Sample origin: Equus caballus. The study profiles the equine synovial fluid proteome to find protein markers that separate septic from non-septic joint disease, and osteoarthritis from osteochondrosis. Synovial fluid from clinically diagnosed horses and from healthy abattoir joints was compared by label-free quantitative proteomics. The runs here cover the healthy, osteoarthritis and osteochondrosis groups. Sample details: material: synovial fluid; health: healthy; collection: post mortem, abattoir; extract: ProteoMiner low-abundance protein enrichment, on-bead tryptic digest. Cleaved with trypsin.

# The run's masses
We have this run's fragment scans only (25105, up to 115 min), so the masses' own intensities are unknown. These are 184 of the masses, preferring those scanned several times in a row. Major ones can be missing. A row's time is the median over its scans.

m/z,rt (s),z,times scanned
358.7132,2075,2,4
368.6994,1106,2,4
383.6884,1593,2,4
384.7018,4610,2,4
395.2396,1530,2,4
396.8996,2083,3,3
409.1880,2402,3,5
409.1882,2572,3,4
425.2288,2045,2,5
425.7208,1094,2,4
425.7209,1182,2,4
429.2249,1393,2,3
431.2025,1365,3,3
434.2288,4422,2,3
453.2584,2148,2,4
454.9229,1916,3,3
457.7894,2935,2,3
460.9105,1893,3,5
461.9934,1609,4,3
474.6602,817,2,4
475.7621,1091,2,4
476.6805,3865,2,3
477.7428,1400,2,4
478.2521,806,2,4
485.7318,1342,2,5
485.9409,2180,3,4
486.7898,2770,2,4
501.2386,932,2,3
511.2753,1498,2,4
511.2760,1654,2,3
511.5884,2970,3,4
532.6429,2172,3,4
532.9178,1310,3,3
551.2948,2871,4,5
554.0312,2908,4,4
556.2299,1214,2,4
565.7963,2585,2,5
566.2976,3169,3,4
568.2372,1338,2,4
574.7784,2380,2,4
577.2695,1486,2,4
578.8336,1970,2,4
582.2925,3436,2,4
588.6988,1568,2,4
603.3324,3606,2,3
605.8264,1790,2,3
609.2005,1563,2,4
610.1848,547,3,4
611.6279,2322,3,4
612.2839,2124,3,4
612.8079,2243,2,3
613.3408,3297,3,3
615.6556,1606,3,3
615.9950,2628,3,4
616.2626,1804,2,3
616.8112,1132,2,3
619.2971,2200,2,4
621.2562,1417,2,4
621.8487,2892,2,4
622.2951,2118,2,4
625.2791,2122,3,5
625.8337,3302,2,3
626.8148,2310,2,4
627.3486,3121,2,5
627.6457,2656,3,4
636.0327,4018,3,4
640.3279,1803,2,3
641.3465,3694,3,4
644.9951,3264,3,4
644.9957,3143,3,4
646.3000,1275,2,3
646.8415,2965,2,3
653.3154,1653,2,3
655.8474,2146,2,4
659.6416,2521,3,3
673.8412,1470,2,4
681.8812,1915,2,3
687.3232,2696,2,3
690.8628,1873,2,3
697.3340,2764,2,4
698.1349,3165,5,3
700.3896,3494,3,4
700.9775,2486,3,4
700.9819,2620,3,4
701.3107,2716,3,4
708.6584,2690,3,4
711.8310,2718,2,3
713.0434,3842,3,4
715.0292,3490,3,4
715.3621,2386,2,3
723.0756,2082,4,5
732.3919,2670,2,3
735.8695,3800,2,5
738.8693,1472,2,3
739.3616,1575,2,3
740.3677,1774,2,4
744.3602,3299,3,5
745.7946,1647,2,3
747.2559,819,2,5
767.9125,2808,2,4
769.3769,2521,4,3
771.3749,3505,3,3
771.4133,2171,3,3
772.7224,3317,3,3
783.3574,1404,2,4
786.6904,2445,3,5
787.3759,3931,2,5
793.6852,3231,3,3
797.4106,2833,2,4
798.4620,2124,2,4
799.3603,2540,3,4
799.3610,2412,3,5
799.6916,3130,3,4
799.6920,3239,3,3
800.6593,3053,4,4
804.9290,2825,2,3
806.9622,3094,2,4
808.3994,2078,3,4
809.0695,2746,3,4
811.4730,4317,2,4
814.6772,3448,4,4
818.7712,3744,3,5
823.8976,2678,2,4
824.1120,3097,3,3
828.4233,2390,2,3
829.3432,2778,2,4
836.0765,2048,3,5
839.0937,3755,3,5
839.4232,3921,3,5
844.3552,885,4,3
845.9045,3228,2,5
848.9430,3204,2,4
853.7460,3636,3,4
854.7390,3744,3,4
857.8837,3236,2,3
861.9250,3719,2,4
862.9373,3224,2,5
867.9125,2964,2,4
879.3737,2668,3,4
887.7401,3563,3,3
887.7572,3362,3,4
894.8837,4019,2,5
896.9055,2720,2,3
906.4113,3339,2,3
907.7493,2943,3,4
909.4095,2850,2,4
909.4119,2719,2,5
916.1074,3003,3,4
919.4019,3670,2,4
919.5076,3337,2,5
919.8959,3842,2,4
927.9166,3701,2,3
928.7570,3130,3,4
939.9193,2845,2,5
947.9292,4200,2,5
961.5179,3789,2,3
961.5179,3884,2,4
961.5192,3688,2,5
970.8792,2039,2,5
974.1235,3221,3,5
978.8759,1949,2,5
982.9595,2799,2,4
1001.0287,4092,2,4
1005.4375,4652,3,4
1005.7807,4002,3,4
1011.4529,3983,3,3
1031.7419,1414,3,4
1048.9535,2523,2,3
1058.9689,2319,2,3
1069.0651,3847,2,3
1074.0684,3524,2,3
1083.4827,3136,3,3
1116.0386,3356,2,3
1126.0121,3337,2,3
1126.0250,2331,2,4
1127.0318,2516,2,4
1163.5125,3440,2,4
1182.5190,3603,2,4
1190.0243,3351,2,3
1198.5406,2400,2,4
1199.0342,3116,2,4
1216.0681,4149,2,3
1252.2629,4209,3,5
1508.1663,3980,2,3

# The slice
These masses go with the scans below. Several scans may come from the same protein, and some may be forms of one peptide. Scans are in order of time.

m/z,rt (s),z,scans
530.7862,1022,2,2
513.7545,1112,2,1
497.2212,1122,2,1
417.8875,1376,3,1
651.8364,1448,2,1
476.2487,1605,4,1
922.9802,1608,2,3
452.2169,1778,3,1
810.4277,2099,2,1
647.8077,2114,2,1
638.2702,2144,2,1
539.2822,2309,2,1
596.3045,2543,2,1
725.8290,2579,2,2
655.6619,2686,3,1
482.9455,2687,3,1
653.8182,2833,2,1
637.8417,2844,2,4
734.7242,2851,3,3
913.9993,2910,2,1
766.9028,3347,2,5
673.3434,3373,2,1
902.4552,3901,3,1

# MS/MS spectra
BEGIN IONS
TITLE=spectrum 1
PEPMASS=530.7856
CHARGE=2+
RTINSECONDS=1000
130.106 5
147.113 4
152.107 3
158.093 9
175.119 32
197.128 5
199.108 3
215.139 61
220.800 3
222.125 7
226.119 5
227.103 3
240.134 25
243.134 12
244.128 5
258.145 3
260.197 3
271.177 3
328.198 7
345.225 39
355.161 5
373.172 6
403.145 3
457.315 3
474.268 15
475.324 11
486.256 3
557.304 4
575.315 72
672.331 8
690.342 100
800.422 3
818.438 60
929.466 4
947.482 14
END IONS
Possible identities:
1. LEKDTEGLR (confidence 99%)
Source protein: Apolipoprotein A-I (APOA1, A0A9L0RR06)
Fragment matches: 158.093 = y1-17 | 175.119 = y1 | 215.139 = a2 | 240.134 = internal-EK-18 | 243.134 = b2 | 244.128 = internal-KD | 258.145 = internal-EK | 271.177 = y2-17 | 328.198 = y3-17 | 345.225 = y3 | 355.161 = internal-EKD-18 | 373.172 = internal-EKD | 403.145 = internal-DTEG | 474.268 = y4 | 486.256 = b4 | 557.304 = y5-18 | 575.315 = y5 | 672.331 = y6-18 | 690.342 = y6 | 800.422 = y7-18 | 818.438 = y7 | 929.466 = y8-18 | 947.482 = y8

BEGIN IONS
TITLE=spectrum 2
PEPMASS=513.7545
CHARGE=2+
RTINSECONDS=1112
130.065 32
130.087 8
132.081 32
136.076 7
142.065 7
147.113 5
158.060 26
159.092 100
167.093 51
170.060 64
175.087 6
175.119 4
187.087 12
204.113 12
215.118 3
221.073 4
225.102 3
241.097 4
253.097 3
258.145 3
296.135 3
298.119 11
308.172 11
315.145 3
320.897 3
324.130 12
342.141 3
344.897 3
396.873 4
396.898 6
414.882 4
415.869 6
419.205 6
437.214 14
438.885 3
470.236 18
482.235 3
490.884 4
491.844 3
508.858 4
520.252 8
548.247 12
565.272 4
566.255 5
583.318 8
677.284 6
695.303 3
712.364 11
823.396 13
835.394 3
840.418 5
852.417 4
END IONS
Possible identities:
1. WQELH[Carbamidomethyl]EK (confidence 75%)
Source protein: Apolipoprotein A-I (APOA1, A0A9L0RR06), if the peptide is right
Fragment matches: 130.087 = y1-17 | 147.113 = y1 | 159.092 = imm(W) | 258.145 = y2-18 | 298.119 = b2-17 | 315.145 = b2 | 419.205 = internal-ELH[Carbamidomethyl]-18 | 437.214 = internal-ELH[Carbamidomethyl] | 470.236 = y3 | 565.272 = internal-QELH[Carbamidomethyl] | 566.255 = internal-ELH[Carbamidomethyl]E | 583.318 = y4 | 712.364 = y5 | 823.396 = y6-17 | 840.418 = y6

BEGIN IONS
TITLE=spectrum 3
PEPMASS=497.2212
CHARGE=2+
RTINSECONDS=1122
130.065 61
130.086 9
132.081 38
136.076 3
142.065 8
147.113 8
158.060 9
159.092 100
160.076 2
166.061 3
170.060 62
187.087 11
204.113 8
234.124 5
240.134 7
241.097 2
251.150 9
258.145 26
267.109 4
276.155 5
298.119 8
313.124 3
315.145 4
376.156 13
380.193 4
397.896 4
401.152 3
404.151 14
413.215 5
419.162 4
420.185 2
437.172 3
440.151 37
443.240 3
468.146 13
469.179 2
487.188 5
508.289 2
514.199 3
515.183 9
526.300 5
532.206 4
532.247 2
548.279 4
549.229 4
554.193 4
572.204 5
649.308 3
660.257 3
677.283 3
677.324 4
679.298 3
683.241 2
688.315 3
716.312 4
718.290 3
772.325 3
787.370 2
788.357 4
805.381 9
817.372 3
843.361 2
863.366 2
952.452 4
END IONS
Possible identities:
1. WQELHEK and an aluminium ion in place of three protons (+23.958 Da), position not fixed by the fragments (confidence 90%)
Source protein: Apolipoprotein A-I (APOA1, A0A9L0RR06)
Fragment matches: 130.086 = y1-17 | 147.113 = y1 | 159.092 = imm(W) | 258.145 = y2-18 | 276.155 = y2 | 298.119 = b2-17 | 315.145 = b2 | 380.193 = internal-LHE | 404.151 = internal-E[Cation:Al]LH | 413.215 = y3 | 440.151 = a3 | 468.146 = b3 | 508.289 = y4-18 | 526.300 = y4 | 532.206 = internal-QE[Cation:Al]LH | 679.298 = y5 | 718.290 = b5

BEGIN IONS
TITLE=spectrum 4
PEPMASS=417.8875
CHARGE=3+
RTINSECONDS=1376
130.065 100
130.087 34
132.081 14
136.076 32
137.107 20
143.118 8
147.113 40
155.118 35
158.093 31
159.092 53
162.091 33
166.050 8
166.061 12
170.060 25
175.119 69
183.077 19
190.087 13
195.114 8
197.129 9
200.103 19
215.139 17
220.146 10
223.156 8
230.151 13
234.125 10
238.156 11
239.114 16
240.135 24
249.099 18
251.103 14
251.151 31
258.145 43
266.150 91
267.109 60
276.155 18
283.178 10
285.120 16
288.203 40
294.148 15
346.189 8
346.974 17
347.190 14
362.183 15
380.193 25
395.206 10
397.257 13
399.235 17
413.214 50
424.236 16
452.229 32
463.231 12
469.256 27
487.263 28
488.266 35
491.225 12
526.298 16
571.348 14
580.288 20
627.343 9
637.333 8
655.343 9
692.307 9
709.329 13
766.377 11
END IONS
Compared with scan 3, this peptide measures about 258.21 Da heavier. Shared peaks include scan 3's y1, y2, y3 and y4.
Possible identities:
1. [Delta:H(2)C(2)]-QKWQELHEK (confidence 60%)
Source protein: Apolipoprotein A-I (APOA1, A0A9L0RR06), if the peptide is right
Fragment matches: 130.087 = y1-17 | 147.113 = y1 | 159.092 = imm(W) | 258.145 = y2-18 | 266.150 = b2-17 | 276.155 = y2 | 283.178 = b2 | 362.183 = internal-ELH-18 | 380.193 = internal-ELH | 395.206 = y3-18 | 413.214 = y3 | 452.229 = b3-17 | 469.256 = b3 | 526.298 = y4 | 580.288 = b4-17 | 637.333 = y5-18 | 655.343 = y5 | 709.329 = b5-17 | 766.377 = y6-17

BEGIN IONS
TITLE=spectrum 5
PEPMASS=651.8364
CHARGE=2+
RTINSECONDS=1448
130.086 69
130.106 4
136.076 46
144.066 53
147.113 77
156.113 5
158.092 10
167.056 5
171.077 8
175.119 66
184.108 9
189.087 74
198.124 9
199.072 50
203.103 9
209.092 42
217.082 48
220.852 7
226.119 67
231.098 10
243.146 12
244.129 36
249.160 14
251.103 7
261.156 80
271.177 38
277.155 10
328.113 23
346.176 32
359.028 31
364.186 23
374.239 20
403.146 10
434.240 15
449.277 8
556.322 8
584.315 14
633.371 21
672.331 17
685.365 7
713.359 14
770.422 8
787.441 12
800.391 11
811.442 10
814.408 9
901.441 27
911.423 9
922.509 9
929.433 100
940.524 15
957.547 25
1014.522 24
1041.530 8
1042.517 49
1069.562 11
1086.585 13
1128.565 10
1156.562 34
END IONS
Possible identities:
1. DTEGLRQELNK (confidence 99%)
Source protein: Apolipoprotein A-I (APOA1, A0A9L0RR06)
Fragment matches: 130.086 = y1-17 | 147.113 = y1 | 189.087 = a2 | 199.072 = b2-18 | 203.103 = internal-TE-28 | 217.082 = b2 | 231.098 = internal-TE | 243.146 = y2-18 | 244.129 = y2-17 | 261.156 = y2 | 328.113 = b3-18 | 374.239 = y3 | 403.146 = b4 | 672.331 = b6 | 770.422 = y6-17 | 787.441 = y6 | 800.391 = b7 | 901.441 = a8 | 911.423 = b8-18 | 929.433 = b8 | 940.524 = y8-17 | 957.547 = y8 | 1014.522 = a9 | 1042.517 = b9 | 1069.562 = y9-17 | 1086.585 = y9 | 1128.565 = a10 | 1156.562 = b10

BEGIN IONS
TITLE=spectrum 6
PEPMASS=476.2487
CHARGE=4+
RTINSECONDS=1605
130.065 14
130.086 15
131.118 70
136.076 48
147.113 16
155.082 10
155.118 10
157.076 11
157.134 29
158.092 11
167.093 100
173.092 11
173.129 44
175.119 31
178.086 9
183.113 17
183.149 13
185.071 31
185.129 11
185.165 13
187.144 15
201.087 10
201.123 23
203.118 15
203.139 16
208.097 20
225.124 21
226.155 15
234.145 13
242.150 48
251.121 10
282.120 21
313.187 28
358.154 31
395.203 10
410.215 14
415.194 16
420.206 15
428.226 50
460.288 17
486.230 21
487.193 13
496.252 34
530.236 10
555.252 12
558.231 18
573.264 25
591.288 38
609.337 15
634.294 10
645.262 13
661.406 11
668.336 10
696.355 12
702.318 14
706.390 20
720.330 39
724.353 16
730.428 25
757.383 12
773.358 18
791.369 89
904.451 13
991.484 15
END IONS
Possible identities:
1. LQALKDGGGASLAEYH[Carbamidomethyl]SK (confidence 90%)
Source protein: Apolipoprotein A-I (APOA1, A0A9L0RR06)
Fragment matches: 130.086 = y1-17 | 136.076 = imm(Y) | 147.113 = y1 | 225.124 = b2-17 | 234.145 = y2 | 242.150 = b2 | 313.187 = b3 | 410.215 = y3-18 | 428.226 = y3 | 487.193 = internal-EYH[Carbamidomethyl] | 558.231 = internal-AEYH[Carbamidomethyl] | 591.288 = y4 | 702.318 = y5-18 | 720.330 = y5 | 773.358 = y6-18 | 791.369 = y6 | 904.451 = y7 | 991.484 = y8

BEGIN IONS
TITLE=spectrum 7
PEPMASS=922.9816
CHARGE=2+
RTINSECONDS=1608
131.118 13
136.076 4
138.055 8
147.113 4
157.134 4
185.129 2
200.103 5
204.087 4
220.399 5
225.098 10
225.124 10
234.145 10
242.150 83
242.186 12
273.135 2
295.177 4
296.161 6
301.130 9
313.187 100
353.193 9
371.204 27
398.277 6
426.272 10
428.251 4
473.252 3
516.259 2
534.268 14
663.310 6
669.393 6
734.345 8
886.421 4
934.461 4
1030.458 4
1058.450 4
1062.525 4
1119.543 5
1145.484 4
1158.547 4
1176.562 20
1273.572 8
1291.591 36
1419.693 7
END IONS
Relative to scan 6, this peptide measures about 57.02 Da lighter. The peaks in common include scan 6's b2, b3, y1 and y2. Shifted by that mass: that scan's y3 to 371.204, y4 to 534.268, y5 to 663.310, y6 to 734.345, y8 to 934.461.
Possible identities:
1. LQALKDGGGASLAEYHSK (confidence 99%)
Source protein: Apolipoprotein A-I (APOA1, A0A9L0RR06)
Fragment matches: 136.076 = imm(Y) | 147.113 = y1 | 157.134 = internal-AL-28 | 185.129 = internal-AL | 200.103 = internal-QA | 225.098 = internal-HS | 225.124 = b2-17 | 234.145 = y2 | 242.150 = b2 | 242.186 = internal-LK | 273.135 = internal-YH-28 | 295.177 = b3-18 | 296.161 = b3-17 | 301.130 = internal-YH | 313.187 = b3 | 353.193 = y3-18 | 371.204 = y3 | 398.277 = a4 | 426.272 = b4 | 428.251 = internal-ALKD | 516.259 = y4-18 | 534.268 = y4 | 663.310 = y5 | 669.393 = b6 | 734.345 = y6 | 934.461 = y8 | 1062.525 = y10 | 1119.543 = y11 | 1158.547 = y12-18 | 1176.562 = y12 | 1273.572 = y13-18 | 1291.591 = y13 | 1419.693 = y14

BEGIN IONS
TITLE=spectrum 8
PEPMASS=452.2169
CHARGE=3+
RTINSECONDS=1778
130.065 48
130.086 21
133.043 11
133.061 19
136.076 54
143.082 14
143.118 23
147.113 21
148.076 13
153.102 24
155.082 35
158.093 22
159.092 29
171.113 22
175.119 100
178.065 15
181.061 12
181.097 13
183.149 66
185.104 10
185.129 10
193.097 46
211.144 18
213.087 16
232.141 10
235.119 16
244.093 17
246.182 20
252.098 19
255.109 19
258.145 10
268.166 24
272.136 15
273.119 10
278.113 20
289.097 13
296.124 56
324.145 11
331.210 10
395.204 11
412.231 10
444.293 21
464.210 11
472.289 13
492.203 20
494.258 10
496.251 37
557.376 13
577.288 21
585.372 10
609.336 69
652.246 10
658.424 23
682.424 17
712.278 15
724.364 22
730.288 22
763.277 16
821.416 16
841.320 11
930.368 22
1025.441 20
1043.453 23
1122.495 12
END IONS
Possible identities:
1. LTPLAEEMRDR with an aluminium ion in place of three protons (+23.958 Da); the site is not settled (confidence 90%)
Source protein: Apolipoprotein A-I (APOA1, A0A9L0RR06)
Fragment matches: 158.093 = y1-17 | 175.119 = y1 | 272.136 = y2-18 | 273.119 = y2-17 | 577.288 = y4 | 712.278 = y5-18 | 730.288 = y5 | 841.320 = y6-18 | 930.368 = y7 | 1025.441 = y8-18 | 1043.453 = y8 | 1122.495 = y9-18

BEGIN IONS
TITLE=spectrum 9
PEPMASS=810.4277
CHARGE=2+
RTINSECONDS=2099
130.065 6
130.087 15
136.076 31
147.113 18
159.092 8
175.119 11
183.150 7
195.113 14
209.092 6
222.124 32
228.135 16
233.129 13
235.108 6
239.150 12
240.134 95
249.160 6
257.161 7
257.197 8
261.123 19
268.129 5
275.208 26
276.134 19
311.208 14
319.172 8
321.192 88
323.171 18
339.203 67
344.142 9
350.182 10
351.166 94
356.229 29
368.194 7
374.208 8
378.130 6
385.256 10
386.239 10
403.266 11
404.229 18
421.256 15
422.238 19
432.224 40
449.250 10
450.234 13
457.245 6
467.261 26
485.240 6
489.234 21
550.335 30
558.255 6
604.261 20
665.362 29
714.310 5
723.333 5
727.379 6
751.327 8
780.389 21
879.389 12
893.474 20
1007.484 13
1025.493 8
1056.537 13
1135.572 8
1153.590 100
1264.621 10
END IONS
Possible identities:
1. [Gln->pyro-Glu]-QKVQPYLDDFQKK (confidence 99%)
Source protein: Apolipoprotein A-I (APOA1, A0A9L0RR06)
Fragment matches: 130.087 = y1-17 | 136.076 = imm(Y) | 147.113 = y1 | 222.124 = b2-18 | 228.135 = internal-VQ | 233.129 = internal-PY-28 | 240.134 = b2 | 257.161 = internal-QK | 257.197 = y2-18 | 261.123 = internal-PY | 275.208 = y2 | 276.134 = internal-FQ | 311.208 = a3 | 321.192 = b3-18 | 339.203 = b3 | 356.229 = internal-KVQ | 374.208 = internal-PYL | 378.130 = internal-DDF | 385.256 = y3-18 | 386.239 = y3-17 | 403.266 = y3 | 404.229 = internal-FQK | 449.250 = b4-18 | 450.234 = b4-17 | 467.261 = b4 | 489.234 = internal-PYLD | 550.335 = y4 | 604.261 = internal-PYLDD | 665.362 = y5 | 727.379 = b6 | 751.327 = internal-PYLDDF | 780.389 = y6 | 893.474 = y7 | 1056.537 = y8 | 1135.572 = y9-18 | 1153.590 = y9 | 1264.621 = y10-17

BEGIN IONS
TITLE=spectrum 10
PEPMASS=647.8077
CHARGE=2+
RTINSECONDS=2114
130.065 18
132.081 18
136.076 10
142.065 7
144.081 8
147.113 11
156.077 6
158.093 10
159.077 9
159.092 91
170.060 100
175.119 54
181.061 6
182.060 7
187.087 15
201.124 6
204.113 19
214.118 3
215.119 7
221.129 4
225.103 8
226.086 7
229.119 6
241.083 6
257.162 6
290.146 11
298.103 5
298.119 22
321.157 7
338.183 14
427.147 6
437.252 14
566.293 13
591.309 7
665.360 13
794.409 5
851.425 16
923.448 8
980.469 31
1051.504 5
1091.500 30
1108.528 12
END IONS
Possible identities:
1. WQEE[Carbamidomethyl]VEVYR (confidence 60%)
2. WQE[Carbamidomethyl]EVEVYR (confidence 15%)
Source protein: Apolipoprotein A-I (APOA1, A0A9L0RR06), if the peptide is right
Fragment matches under the best match: 136.076 = imm(Y) | 158.093 = y1-17 | 159.092 = imm(W) | 175.119 = y1 | 201.124 = internal-VE-28 | 229.119 = internal-VE | 298.119 = b2-17 | 321.157 = y2-17 | 338.183 = y2 | 437.252 = y3 | 566.293 = y4 | 665.360 = y5 | 851.425 = y6 | 980.469 = y7 | 1091.500 = y8-17 | 1108.528 = y8

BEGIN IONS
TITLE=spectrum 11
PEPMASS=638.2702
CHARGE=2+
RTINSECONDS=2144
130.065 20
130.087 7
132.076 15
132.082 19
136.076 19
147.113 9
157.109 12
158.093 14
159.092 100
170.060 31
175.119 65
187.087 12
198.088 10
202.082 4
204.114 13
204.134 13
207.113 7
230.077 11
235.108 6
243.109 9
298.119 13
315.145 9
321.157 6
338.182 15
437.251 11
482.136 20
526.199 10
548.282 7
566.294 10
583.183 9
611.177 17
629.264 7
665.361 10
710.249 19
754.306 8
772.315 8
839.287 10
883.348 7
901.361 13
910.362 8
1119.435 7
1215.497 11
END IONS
Possible identities:
1. WQEEVEVYR plus a calcium ion in place of two protons (+37.947 Da), site not determined (confidence 90%)
Source protein: Apolipoprotein A-I (APOA1, A0A9L0RR06)
Fragment matches: 136.076 = imm(Y) | 157.109 = y1-18 | 158.093 = y1-17 | 159.092 = imm(W) | 175.119 = y1 | 298.119 = b2-17 | 315.145 = b2 | 321.157 = y2-17 | 338.182 = y2 | 437.251 = y3 | 482.136 = b3 | 548.282 = y4-18 | 566.294 = y4 | 583.183 = a4 | 611.177 = b4 | 629.264 = precursor-18^2+ | 665.361 = y5 | 710.249 = b5 | 839.287 = b6

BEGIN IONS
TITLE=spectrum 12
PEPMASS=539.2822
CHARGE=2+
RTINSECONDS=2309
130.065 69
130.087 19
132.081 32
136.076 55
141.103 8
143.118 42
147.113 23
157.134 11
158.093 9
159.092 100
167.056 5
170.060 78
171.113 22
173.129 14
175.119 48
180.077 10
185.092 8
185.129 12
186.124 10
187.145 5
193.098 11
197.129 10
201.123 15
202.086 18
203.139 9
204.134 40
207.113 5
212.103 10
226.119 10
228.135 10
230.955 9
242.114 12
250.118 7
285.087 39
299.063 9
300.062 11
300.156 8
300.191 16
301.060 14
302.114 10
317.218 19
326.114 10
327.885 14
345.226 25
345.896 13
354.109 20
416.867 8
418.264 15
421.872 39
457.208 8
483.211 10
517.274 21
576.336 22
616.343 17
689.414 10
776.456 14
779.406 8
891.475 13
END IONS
Possible identities:
1. WDSLGTTLGK (confidence 99%)
Source protein: Apolipoprotein A-I (APOA1, A0A9L0RR06)
Fragment matches: 130.087 = y1-17 | 147.113 = y1 | 159.092 = imm(W) | 186.124 = y2-18 | 204.134 = y2 | 300.191 = y3-17 | 302.114 = b2 | 317.218 = y3 | 418.264 = y4 | 576.336 = y6 | 689.414 = y7 | 776.456 = y8 | 891.475 = y9

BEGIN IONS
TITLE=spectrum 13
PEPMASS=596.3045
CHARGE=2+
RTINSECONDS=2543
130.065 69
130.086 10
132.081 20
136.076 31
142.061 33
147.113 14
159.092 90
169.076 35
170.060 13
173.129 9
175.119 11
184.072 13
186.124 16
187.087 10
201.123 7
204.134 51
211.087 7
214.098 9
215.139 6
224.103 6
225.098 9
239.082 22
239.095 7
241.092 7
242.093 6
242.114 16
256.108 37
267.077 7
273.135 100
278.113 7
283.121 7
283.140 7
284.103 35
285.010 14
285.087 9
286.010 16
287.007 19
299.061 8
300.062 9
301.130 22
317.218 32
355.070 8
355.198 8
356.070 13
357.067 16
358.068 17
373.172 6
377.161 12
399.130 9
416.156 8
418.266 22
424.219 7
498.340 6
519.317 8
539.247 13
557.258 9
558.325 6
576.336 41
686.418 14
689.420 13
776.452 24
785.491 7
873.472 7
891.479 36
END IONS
Relative to scan 12, this peptide measures about 114.04 Da heavier. The peaks in common include that scan's y1, y2, y3, y4, y6, y7, y8 and y9. Moved by the same mass: scan 12's b2 to 416.156 (b3 here).
Possible identities:
1. NWDSLGTTLGK (confidence 99%)
Source protein: Apolipoprotein A-I (APOA1, A0A9L0RR06)
Fragment matches: 130.086 = y1-17 | 147.113 = y1 | 159.092 = imm(W) | 173.129 = internal-SL-28 | 186.124 = y2-18 | 201.123 = internal-SL | 204.134 = y2 | 215.139 = internal-TL | 273.135 = a2 | 283.121 = b2-18 | 284.103 = b2-17 | 301.130 = b2 | 317.218 = y3 | 373.172 = internal-DSLG | 399.130 = b3-17 | 416.156 = b3 | 418.266 = y4 | 519.317 = y5 | 558.325 = y6-18 | 576.336 = y6 | 689.420 = y7 | 776.452 = y8 | 873.472 = y9-18 | 891.479 = y9

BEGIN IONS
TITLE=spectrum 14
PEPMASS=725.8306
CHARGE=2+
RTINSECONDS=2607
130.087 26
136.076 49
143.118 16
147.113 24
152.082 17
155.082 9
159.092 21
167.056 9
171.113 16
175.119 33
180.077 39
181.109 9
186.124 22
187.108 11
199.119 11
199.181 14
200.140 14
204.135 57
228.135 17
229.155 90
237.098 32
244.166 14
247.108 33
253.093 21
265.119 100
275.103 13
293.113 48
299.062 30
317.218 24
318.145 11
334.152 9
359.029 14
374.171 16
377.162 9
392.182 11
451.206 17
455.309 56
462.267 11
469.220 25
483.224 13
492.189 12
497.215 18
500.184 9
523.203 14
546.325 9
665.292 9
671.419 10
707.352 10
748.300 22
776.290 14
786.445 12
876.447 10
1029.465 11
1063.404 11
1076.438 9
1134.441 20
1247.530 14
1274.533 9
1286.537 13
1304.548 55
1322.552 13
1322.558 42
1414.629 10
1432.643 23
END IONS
Possible identities:
1. EYVAQFEASALGK plus a calcium ion in place of two protons (+37.947 Da), site not determined (confidence 90%)
Source protein: Apolipoprotein A-I (APOA1, A0A9L0RR06)
Fragment matches: 130.087 = y1-17 | 136.076 = imm(Y) | 147.113 = y1 | 186.124 = y2-18 | 187.108 = y2-17 | 204.135 = y2 | 265.119 = a2 | 275.103 = b2-18 | 293.113 = b2 | 317.218 = y3 | 374.171 = b3-18 | 392.182 = b3 | 546.325 = y6 | 1063.404 = b9 | 1134.441 = b10 | 1247.530 = b11 | 1286.537 = b12-18 | 1304.548 = b12

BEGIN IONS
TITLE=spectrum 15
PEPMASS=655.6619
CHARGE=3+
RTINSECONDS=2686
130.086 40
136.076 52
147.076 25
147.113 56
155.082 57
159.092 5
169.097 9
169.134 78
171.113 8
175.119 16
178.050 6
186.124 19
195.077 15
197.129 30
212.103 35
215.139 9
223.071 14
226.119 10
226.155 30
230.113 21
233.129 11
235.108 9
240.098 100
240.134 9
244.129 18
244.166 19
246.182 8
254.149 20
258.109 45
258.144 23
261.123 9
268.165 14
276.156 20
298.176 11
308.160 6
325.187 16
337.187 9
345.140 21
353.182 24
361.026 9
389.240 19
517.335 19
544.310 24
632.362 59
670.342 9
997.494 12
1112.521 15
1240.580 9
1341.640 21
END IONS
Possible identities:
1. EQLGPVTQDFW[Dioxidation]DKLEK (confidence 90%)
Source protein: Apolipoprotein A-I (APOA1, A0A9L0RR06)
Fragment matches: 130.086 = y1-17 | 147.113 = y1 | 155.082 = internal-GP | 159.092 = imm(W) | 169.134 = internal-PV-28 | 171.113 = internal-LG | 197.129 = internal-PV | 230.113 = a2 | 240.098 = b2-18 | 244.129 = internal-DK | 254.149 = internal-GPV | 258.109 = b2 | 258.144 = y2-18 | 268.165 = internal-LGP | 276.156 = y2 | 298.176 = internal-PVT | 345.140 = internal-TQD | 353.182 = b3-18 | 389.240 = y3 | 517.335 = y4 | 632.362 = y5 | 997.494 = y7 | 1112.521 = y8 | 1240.580 = y9 | 1341.640 = y10

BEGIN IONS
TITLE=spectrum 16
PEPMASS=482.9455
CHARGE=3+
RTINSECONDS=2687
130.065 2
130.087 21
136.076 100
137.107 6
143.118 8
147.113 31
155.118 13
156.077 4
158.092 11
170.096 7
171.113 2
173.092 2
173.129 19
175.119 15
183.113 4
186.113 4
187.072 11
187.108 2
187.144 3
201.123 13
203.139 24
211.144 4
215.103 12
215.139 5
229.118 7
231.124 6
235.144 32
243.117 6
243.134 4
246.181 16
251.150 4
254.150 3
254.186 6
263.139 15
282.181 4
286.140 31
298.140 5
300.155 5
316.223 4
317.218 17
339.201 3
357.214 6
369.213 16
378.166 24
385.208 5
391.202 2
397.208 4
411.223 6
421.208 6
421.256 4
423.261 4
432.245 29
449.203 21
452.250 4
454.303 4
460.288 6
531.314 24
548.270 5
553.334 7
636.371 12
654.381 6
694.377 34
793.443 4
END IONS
Possible identities:
1. [Delta:H(2)C(2)]-VKDLATVYVDAVK (confidence 85%)
Source protein: Apolipoprotein A-I (APOA1, A0A9L0RR06)
Fragment matches: 130.087 = y1-17 | 136.076 = imm(Y) | 143.118 = internal-AV-28 | 147.113 = y1 | 171.113 = internal-AV | 173.092 = internal-AT | 173.129 = internal-TV-28 | 183.113 = internal-TV-18 | 187.072 = internal-DA | 187.108 = internal-VD-28 | 201.123 = internal-TV | 215.103 = internal-VD | 229.118 = internal-DL | 235.144 = internal-VY-28 | 246.181 = y2 | 254.186 = b2 | 263.139 = internal-VY | 286.140 = internal-VDA | 300.155 = internal-DLA | 317.218 = y3 | 357.214 = internal-KDL | 369.213 = b3 | 378.166 = internal-YVD | 385.208 = internal-VDAV | 432.245 = y4 | 449.203 = internal-YVDA | 531.314 = y5 | 553.334 = b5 | 636.371 = b6-18 | 654.381 = b6 | 694.377 = y6 | 793.443 = y7

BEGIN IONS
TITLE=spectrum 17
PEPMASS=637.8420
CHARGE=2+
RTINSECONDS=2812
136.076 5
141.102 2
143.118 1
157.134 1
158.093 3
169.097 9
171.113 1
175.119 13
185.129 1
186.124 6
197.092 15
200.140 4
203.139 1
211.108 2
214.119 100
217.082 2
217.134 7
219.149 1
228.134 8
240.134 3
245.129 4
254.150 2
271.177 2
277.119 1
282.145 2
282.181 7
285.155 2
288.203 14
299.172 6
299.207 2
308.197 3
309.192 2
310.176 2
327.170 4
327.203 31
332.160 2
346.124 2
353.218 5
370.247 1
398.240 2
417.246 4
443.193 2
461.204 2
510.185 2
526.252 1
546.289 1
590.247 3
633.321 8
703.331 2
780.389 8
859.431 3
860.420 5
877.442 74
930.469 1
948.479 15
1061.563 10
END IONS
Possible identities:
1. VNLAPFSEELR (confidence 99%)
Source protein: Apolipoprotein A-I (APOA1, A0A9L0RR06)
Fragment matches: 141.102 = internal-AP-28 | 157.134 = internal-LA-28 | 158.093 = y1-17 | 169.097 = internal-AP | 175.119 = y1 | 185.129 = internal-LA | 186.124 = a2 | 197.092 = b2-17 | 200.140 = internal-NL-28 | 214.119 = b2 | 217.082 = internal-SE | 217.134 = internal-PF-28 | 228.134 = internal-NL | 245.129 = internal-PF | 271.177 = y2-17 | 282.181 = internal-LAP | 288.203 = y2 | 299.172 = internal-NLA | 299.207 = a3 | 309.192 = b3-18 | 310.176 = b3-17 | 327.203 = b3 | 332.160 = internal-PFS | 346.124 = internal-SEE | 370.247 = a4 | 398.240 = b4 | 417.246 = y3 | 461.204 = internal-PFSE | 546.289 = y4 | 590.247 = internal-PFSEE | 633.321 = y5 | 703.331 = internal-PFSEEL | 780.389 = y6 | 859.431 = y7-18 | 860.420 = y7-17 | 877.442 = y7 | 930.469 = y8-18 | 948.479 = y8 | 1061.563 = y9

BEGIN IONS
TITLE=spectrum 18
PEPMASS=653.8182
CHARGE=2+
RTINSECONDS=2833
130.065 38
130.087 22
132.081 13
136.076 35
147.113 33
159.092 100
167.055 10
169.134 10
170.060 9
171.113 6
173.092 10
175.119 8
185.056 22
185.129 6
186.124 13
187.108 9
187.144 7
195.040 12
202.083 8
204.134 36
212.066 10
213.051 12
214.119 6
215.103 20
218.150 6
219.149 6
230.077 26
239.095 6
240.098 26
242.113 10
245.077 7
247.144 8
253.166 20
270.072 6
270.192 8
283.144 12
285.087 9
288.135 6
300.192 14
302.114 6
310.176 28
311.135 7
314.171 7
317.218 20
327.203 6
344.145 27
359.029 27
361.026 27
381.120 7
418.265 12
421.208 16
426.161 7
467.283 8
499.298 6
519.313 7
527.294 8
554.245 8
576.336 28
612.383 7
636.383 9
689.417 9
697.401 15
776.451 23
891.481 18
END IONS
Compared with scan 13, the neutral mass is about 115.03 Da heavier. Shared peaks include that scan's y2, y3, y4, y5, y6, y7, y8 and y9.
Possible identities:
1. DNWDSLGTTLGK (confidence 99%)
Source protein: Apolipoprotein A-I (APOA1, A0A9L0RR06)
Fragment matches: 130.087 = y1-17 | 147.113 = y1 | 159.092 = imm(W) | 186.124 = y2-18 | 187.108 = y2-17 | 202.083 = a2 | 204.134 = y2 | 212.066 = b2-18 | 213.051 = b2-17 | 230.077 = b2 | 300.192 = y3-17 | 317.218 = y3 | 418.265 = y4 | 519.313 = y5 | 576.336 = y6 | 689.417 = y7 | 776.451 = y8 | 891.481 = y9

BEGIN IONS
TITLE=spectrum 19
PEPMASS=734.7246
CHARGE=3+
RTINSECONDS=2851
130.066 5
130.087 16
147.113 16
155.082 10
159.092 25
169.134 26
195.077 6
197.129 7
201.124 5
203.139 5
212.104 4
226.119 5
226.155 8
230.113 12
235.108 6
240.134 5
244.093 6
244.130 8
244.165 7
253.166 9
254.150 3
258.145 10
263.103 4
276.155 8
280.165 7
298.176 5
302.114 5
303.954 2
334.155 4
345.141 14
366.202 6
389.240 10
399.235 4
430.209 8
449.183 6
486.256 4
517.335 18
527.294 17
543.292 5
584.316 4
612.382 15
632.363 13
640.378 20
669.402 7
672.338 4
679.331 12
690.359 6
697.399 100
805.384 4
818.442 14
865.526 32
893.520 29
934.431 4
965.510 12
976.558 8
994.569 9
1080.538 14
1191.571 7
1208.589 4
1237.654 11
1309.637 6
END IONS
Against scan 15, this peptide measures about 237.19 Da heavier. Recurring here: scan 15's y1, y2, y3, y4 and y5.
Possible identities:
1. LREQLGPVTQDFWDKLEK (confidence 99%)
Source protein: Apolipoprotein A-I (APOA1, A0A9L0RR06)
Fragment matches: 130.087 = y1-17 | 147.113 = y1 | 155.082 = internal-GP | 159.092 = imm(W) | 169.134 = internal-PV-28 | 197.129 = internal-PV | 201.124 = internal-VT | 212.104 = internal-TQ-18 | 230.113 = internal-TQ | 235.108 = internal-DF-28 | 244.093 = internal-QD | 244.130 = internal-DK | 253.166 = b2-17 | 254.150 = internal-GPV | 258.145 = y2-18 | 263.103 = internal-DF | 276.155 = y2 | 280.165 = internal-PVT-18 | 298.176 = internal-PVT | 302.114 = internal-WD | 334.155 = internal-FW | 345.141 = internal-TQD | 389.240 = y3 | 399.235 = b3 | 430.209 = internal-WDK | 449.183 = internal-DFW | 486.256 = internal-DKLE | 517.335 = y4 | 527.294 = b4 | 543.292 = internal-WDKL | 612.382 = a5 | 632.363 = y5 | 640.378 = b5 | 669.402 = a6 | 697.399 = b6 | 818.442 = y6 | 865.526 = a8 | 893.520 = b8 | 965.510 = y7 | 976.558 = b9-18 | 994.569 = b9 | 1080.538 = y8 | 1191.571 = y9-17 | 1208.589 = y9 | 1237.654 = b11 | 1309.637 = y10

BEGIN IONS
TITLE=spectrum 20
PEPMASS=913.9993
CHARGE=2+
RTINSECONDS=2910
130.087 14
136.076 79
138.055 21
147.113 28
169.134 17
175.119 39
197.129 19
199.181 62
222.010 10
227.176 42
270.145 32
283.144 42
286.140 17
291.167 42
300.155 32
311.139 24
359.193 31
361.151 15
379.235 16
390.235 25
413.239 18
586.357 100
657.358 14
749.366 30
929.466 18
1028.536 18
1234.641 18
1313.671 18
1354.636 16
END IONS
Possible identities:
1. LITSVADVVNNDPVVGSK (confidence 90%)
Source protein: Alpha-1,4 glucan phosphorylase (PYGL, A0A9L0TSV9)
Fragment matches: 130.087 = y1-17 | 147.113 = y1 | 169.134 = internal-PV-28 | 197.129 = internal-PV | 199.181 = a2 | 227.176 = b2 | 286.140 = internal-VAD | 291.167 = y3 | 359.193 = internal-TSVA | 390.235 = y4 | 586.357 = y6 | 929.466 = y9 | 1028.536 = y10 | 1313.671 = y13

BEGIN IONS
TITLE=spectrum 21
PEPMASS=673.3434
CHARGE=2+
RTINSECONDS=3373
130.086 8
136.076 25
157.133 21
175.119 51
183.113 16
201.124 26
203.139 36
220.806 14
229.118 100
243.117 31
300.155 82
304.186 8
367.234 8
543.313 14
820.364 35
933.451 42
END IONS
Possible identities:
1. LDAILFYYGDR (confidence 99%)
Source protein: Cartilage intermediate layer protein (CILP, F7C2J3)
Fragment matches: 136.076 = imm(Y) | 175.119 = y1 | 201.124 = a2 | 229.118 = b2 | 300.155 = b3 | 820.364 = y6 | 933.451 = y7

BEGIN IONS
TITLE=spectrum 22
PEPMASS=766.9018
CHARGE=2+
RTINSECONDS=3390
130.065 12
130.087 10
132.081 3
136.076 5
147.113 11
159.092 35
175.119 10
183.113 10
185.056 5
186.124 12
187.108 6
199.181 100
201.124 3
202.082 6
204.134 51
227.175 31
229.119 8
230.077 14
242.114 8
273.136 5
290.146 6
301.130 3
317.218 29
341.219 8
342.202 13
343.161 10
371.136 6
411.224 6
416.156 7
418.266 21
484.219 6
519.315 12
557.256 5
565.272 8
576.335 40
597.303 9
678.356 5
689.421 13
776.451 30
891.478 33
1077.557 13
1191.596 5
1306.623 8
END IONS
Relative to scan 18, this peptide measures about 226.17 Da heavier. Recurring here: that scan's y2, y3, y4, y5, y6, y7, y8 and y9.
Possible identities:
1. LLDNWDSLGTTLGK (confidence 99%)
Source protein: Apolipoprotein A-I (APOA1, A0A9L0RR06)
Fragment matches: 130.087 = y1-17 | 147.113 = y1 | 159.092 = imm(W) | 183.113 = internal-SL-18 | 186.124 = y2-18 | 187.108 = y2-17 | 199.181 = a2 | 201.124 = internal-SL | 202.082 = internal-DN-28 | 204.134 = y2 | 227.175 = b2 | 229.119 = internal-LD | 230.077 = internal-DN | 273.136 = internal-NW-28 | 301.130 = internal-NW | 317.218 = y3 | 342.202 = b3 | 343.161 = internal-LDN | 416.156 = internal-DNW | 418.266 = y4 | 519.315 = y5 | 576.335 = y6 | 689.421 = y7 | 776.451 = y8 | 891.478 = y9 | 1077.557 = y10 | 1191.596 = y11 | 1306.623 = y12

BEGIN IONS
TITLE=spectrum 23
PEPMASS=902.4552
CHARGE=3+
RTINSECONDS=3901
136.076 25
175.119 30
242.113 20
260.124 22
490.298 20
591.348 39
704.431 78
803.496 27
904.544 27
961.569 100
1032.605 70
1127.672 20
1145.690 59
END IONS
Possible identities:
1. TGTLESNYC[Carbamidomethyl]SSNFVLAGTVITTITR (confidence 90%)
Source protein: Procollagen C-endopeptidase enhancer 2 (PCOLCE2, A0A9L0S491)
Fragment matches: 136.076 = imm(Y) | 175.119 = y1 | 242.113 = b3-18 | 260.124 = b3 | 490.298 = y4 | 591.348 = y5 | 704.431 = y6 | 803.496 = y7 | 904.544 = y8 | 961.569 = y9 | 1032.605 = y10 | 1127.672 = y11-18 | 1145.690 = y11

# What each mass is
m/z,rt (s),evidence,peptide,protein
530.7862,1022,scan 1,LEKDTEGLR,APOA1
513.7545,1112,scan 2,WQELH[Carbamidomethyl]EK (uncertain),"APOA1, if the peptide is right"
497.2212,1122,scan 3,"WQELHEK and an aluminium ion in place of three protons (+23.958 Da), position not fixed by the fragments",APOA1
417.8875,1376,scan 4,[Delta:H(2)C(2)]-QKWQELHEK (uncertain),"APOA1, if the peptide is right"
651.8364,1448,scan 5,DTEGLRQELNK,APOA1
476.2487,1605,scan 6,LQALKDGGGASLAEYH[Carbamidomethyl]SK,APOA1
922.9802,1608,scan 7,LQALKDGGGASLAEYHSK,APOA1
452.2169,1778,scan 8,LTPLAEEMRDR with an aluminium ion in place of three protons (+23.958 Da) (unlocalised),APOA1
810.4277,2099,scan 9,[Gln->pyro-Glu]-QKVQPYLDDFQKK,APOA1
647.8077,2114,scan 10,WQEE[Carbamidomethyl]VEVYR (uncertain),"APOA1, if the peptide is right"
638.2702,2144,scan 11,WQEEVEVYR + a calcium ion in place of two protons (+37.947 Da) (site open),APOA1
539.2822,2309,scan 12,WDSLGTTLGK,APOA1
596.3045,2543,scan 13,NWDSLGTTLGK,APOA1
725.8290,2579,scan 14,"EYVAQFEASALGK and a calcium ion in place of two protons (+37.947 Da), position not fixed by the fragments",APOA1
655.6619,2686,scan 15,EQLGPVTQDFW[Dioxidation]DKLEK,APOA1
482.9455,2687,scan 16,[Delta:H(2)C(2)]-VKDLATVYVDAVK,APOA1
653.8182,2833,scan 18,DNWDSLGTTLGK,APOA1
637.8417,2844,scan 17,VNLAPFSEELR,APOA1
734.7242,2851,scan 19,LREQLGPVTQDFWDKLEK,APOA1
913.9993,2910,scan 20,LITSVADVVNNDPVVGSK,PYGL
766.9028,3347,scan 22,LLDNWDSLGTTLGK,APOA1
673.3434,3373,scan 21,LDAILFYYGDR,CILP
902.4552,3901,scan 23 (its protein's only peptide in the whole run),TGTLESNYC[Carbamidomethyl]SSNFVLAGTVITTITR,PCOLCE2 (rests on one peptide)

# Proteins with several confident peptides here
- Scans 1, 3, 5, 6, 7, 8, 9, 11, 12, 13, 14, 15, 16, 17, 18, 19 and 22: 16 peptides of Apolipoprotein A-I (APOA1, A0A9L0RR06). These scans cover residues 34-46, 51-63, 69-111, 118-139, 142-159, 169-179 and 186-203 of its 251 residues. Scans 2, 4 and 10 may belong here too.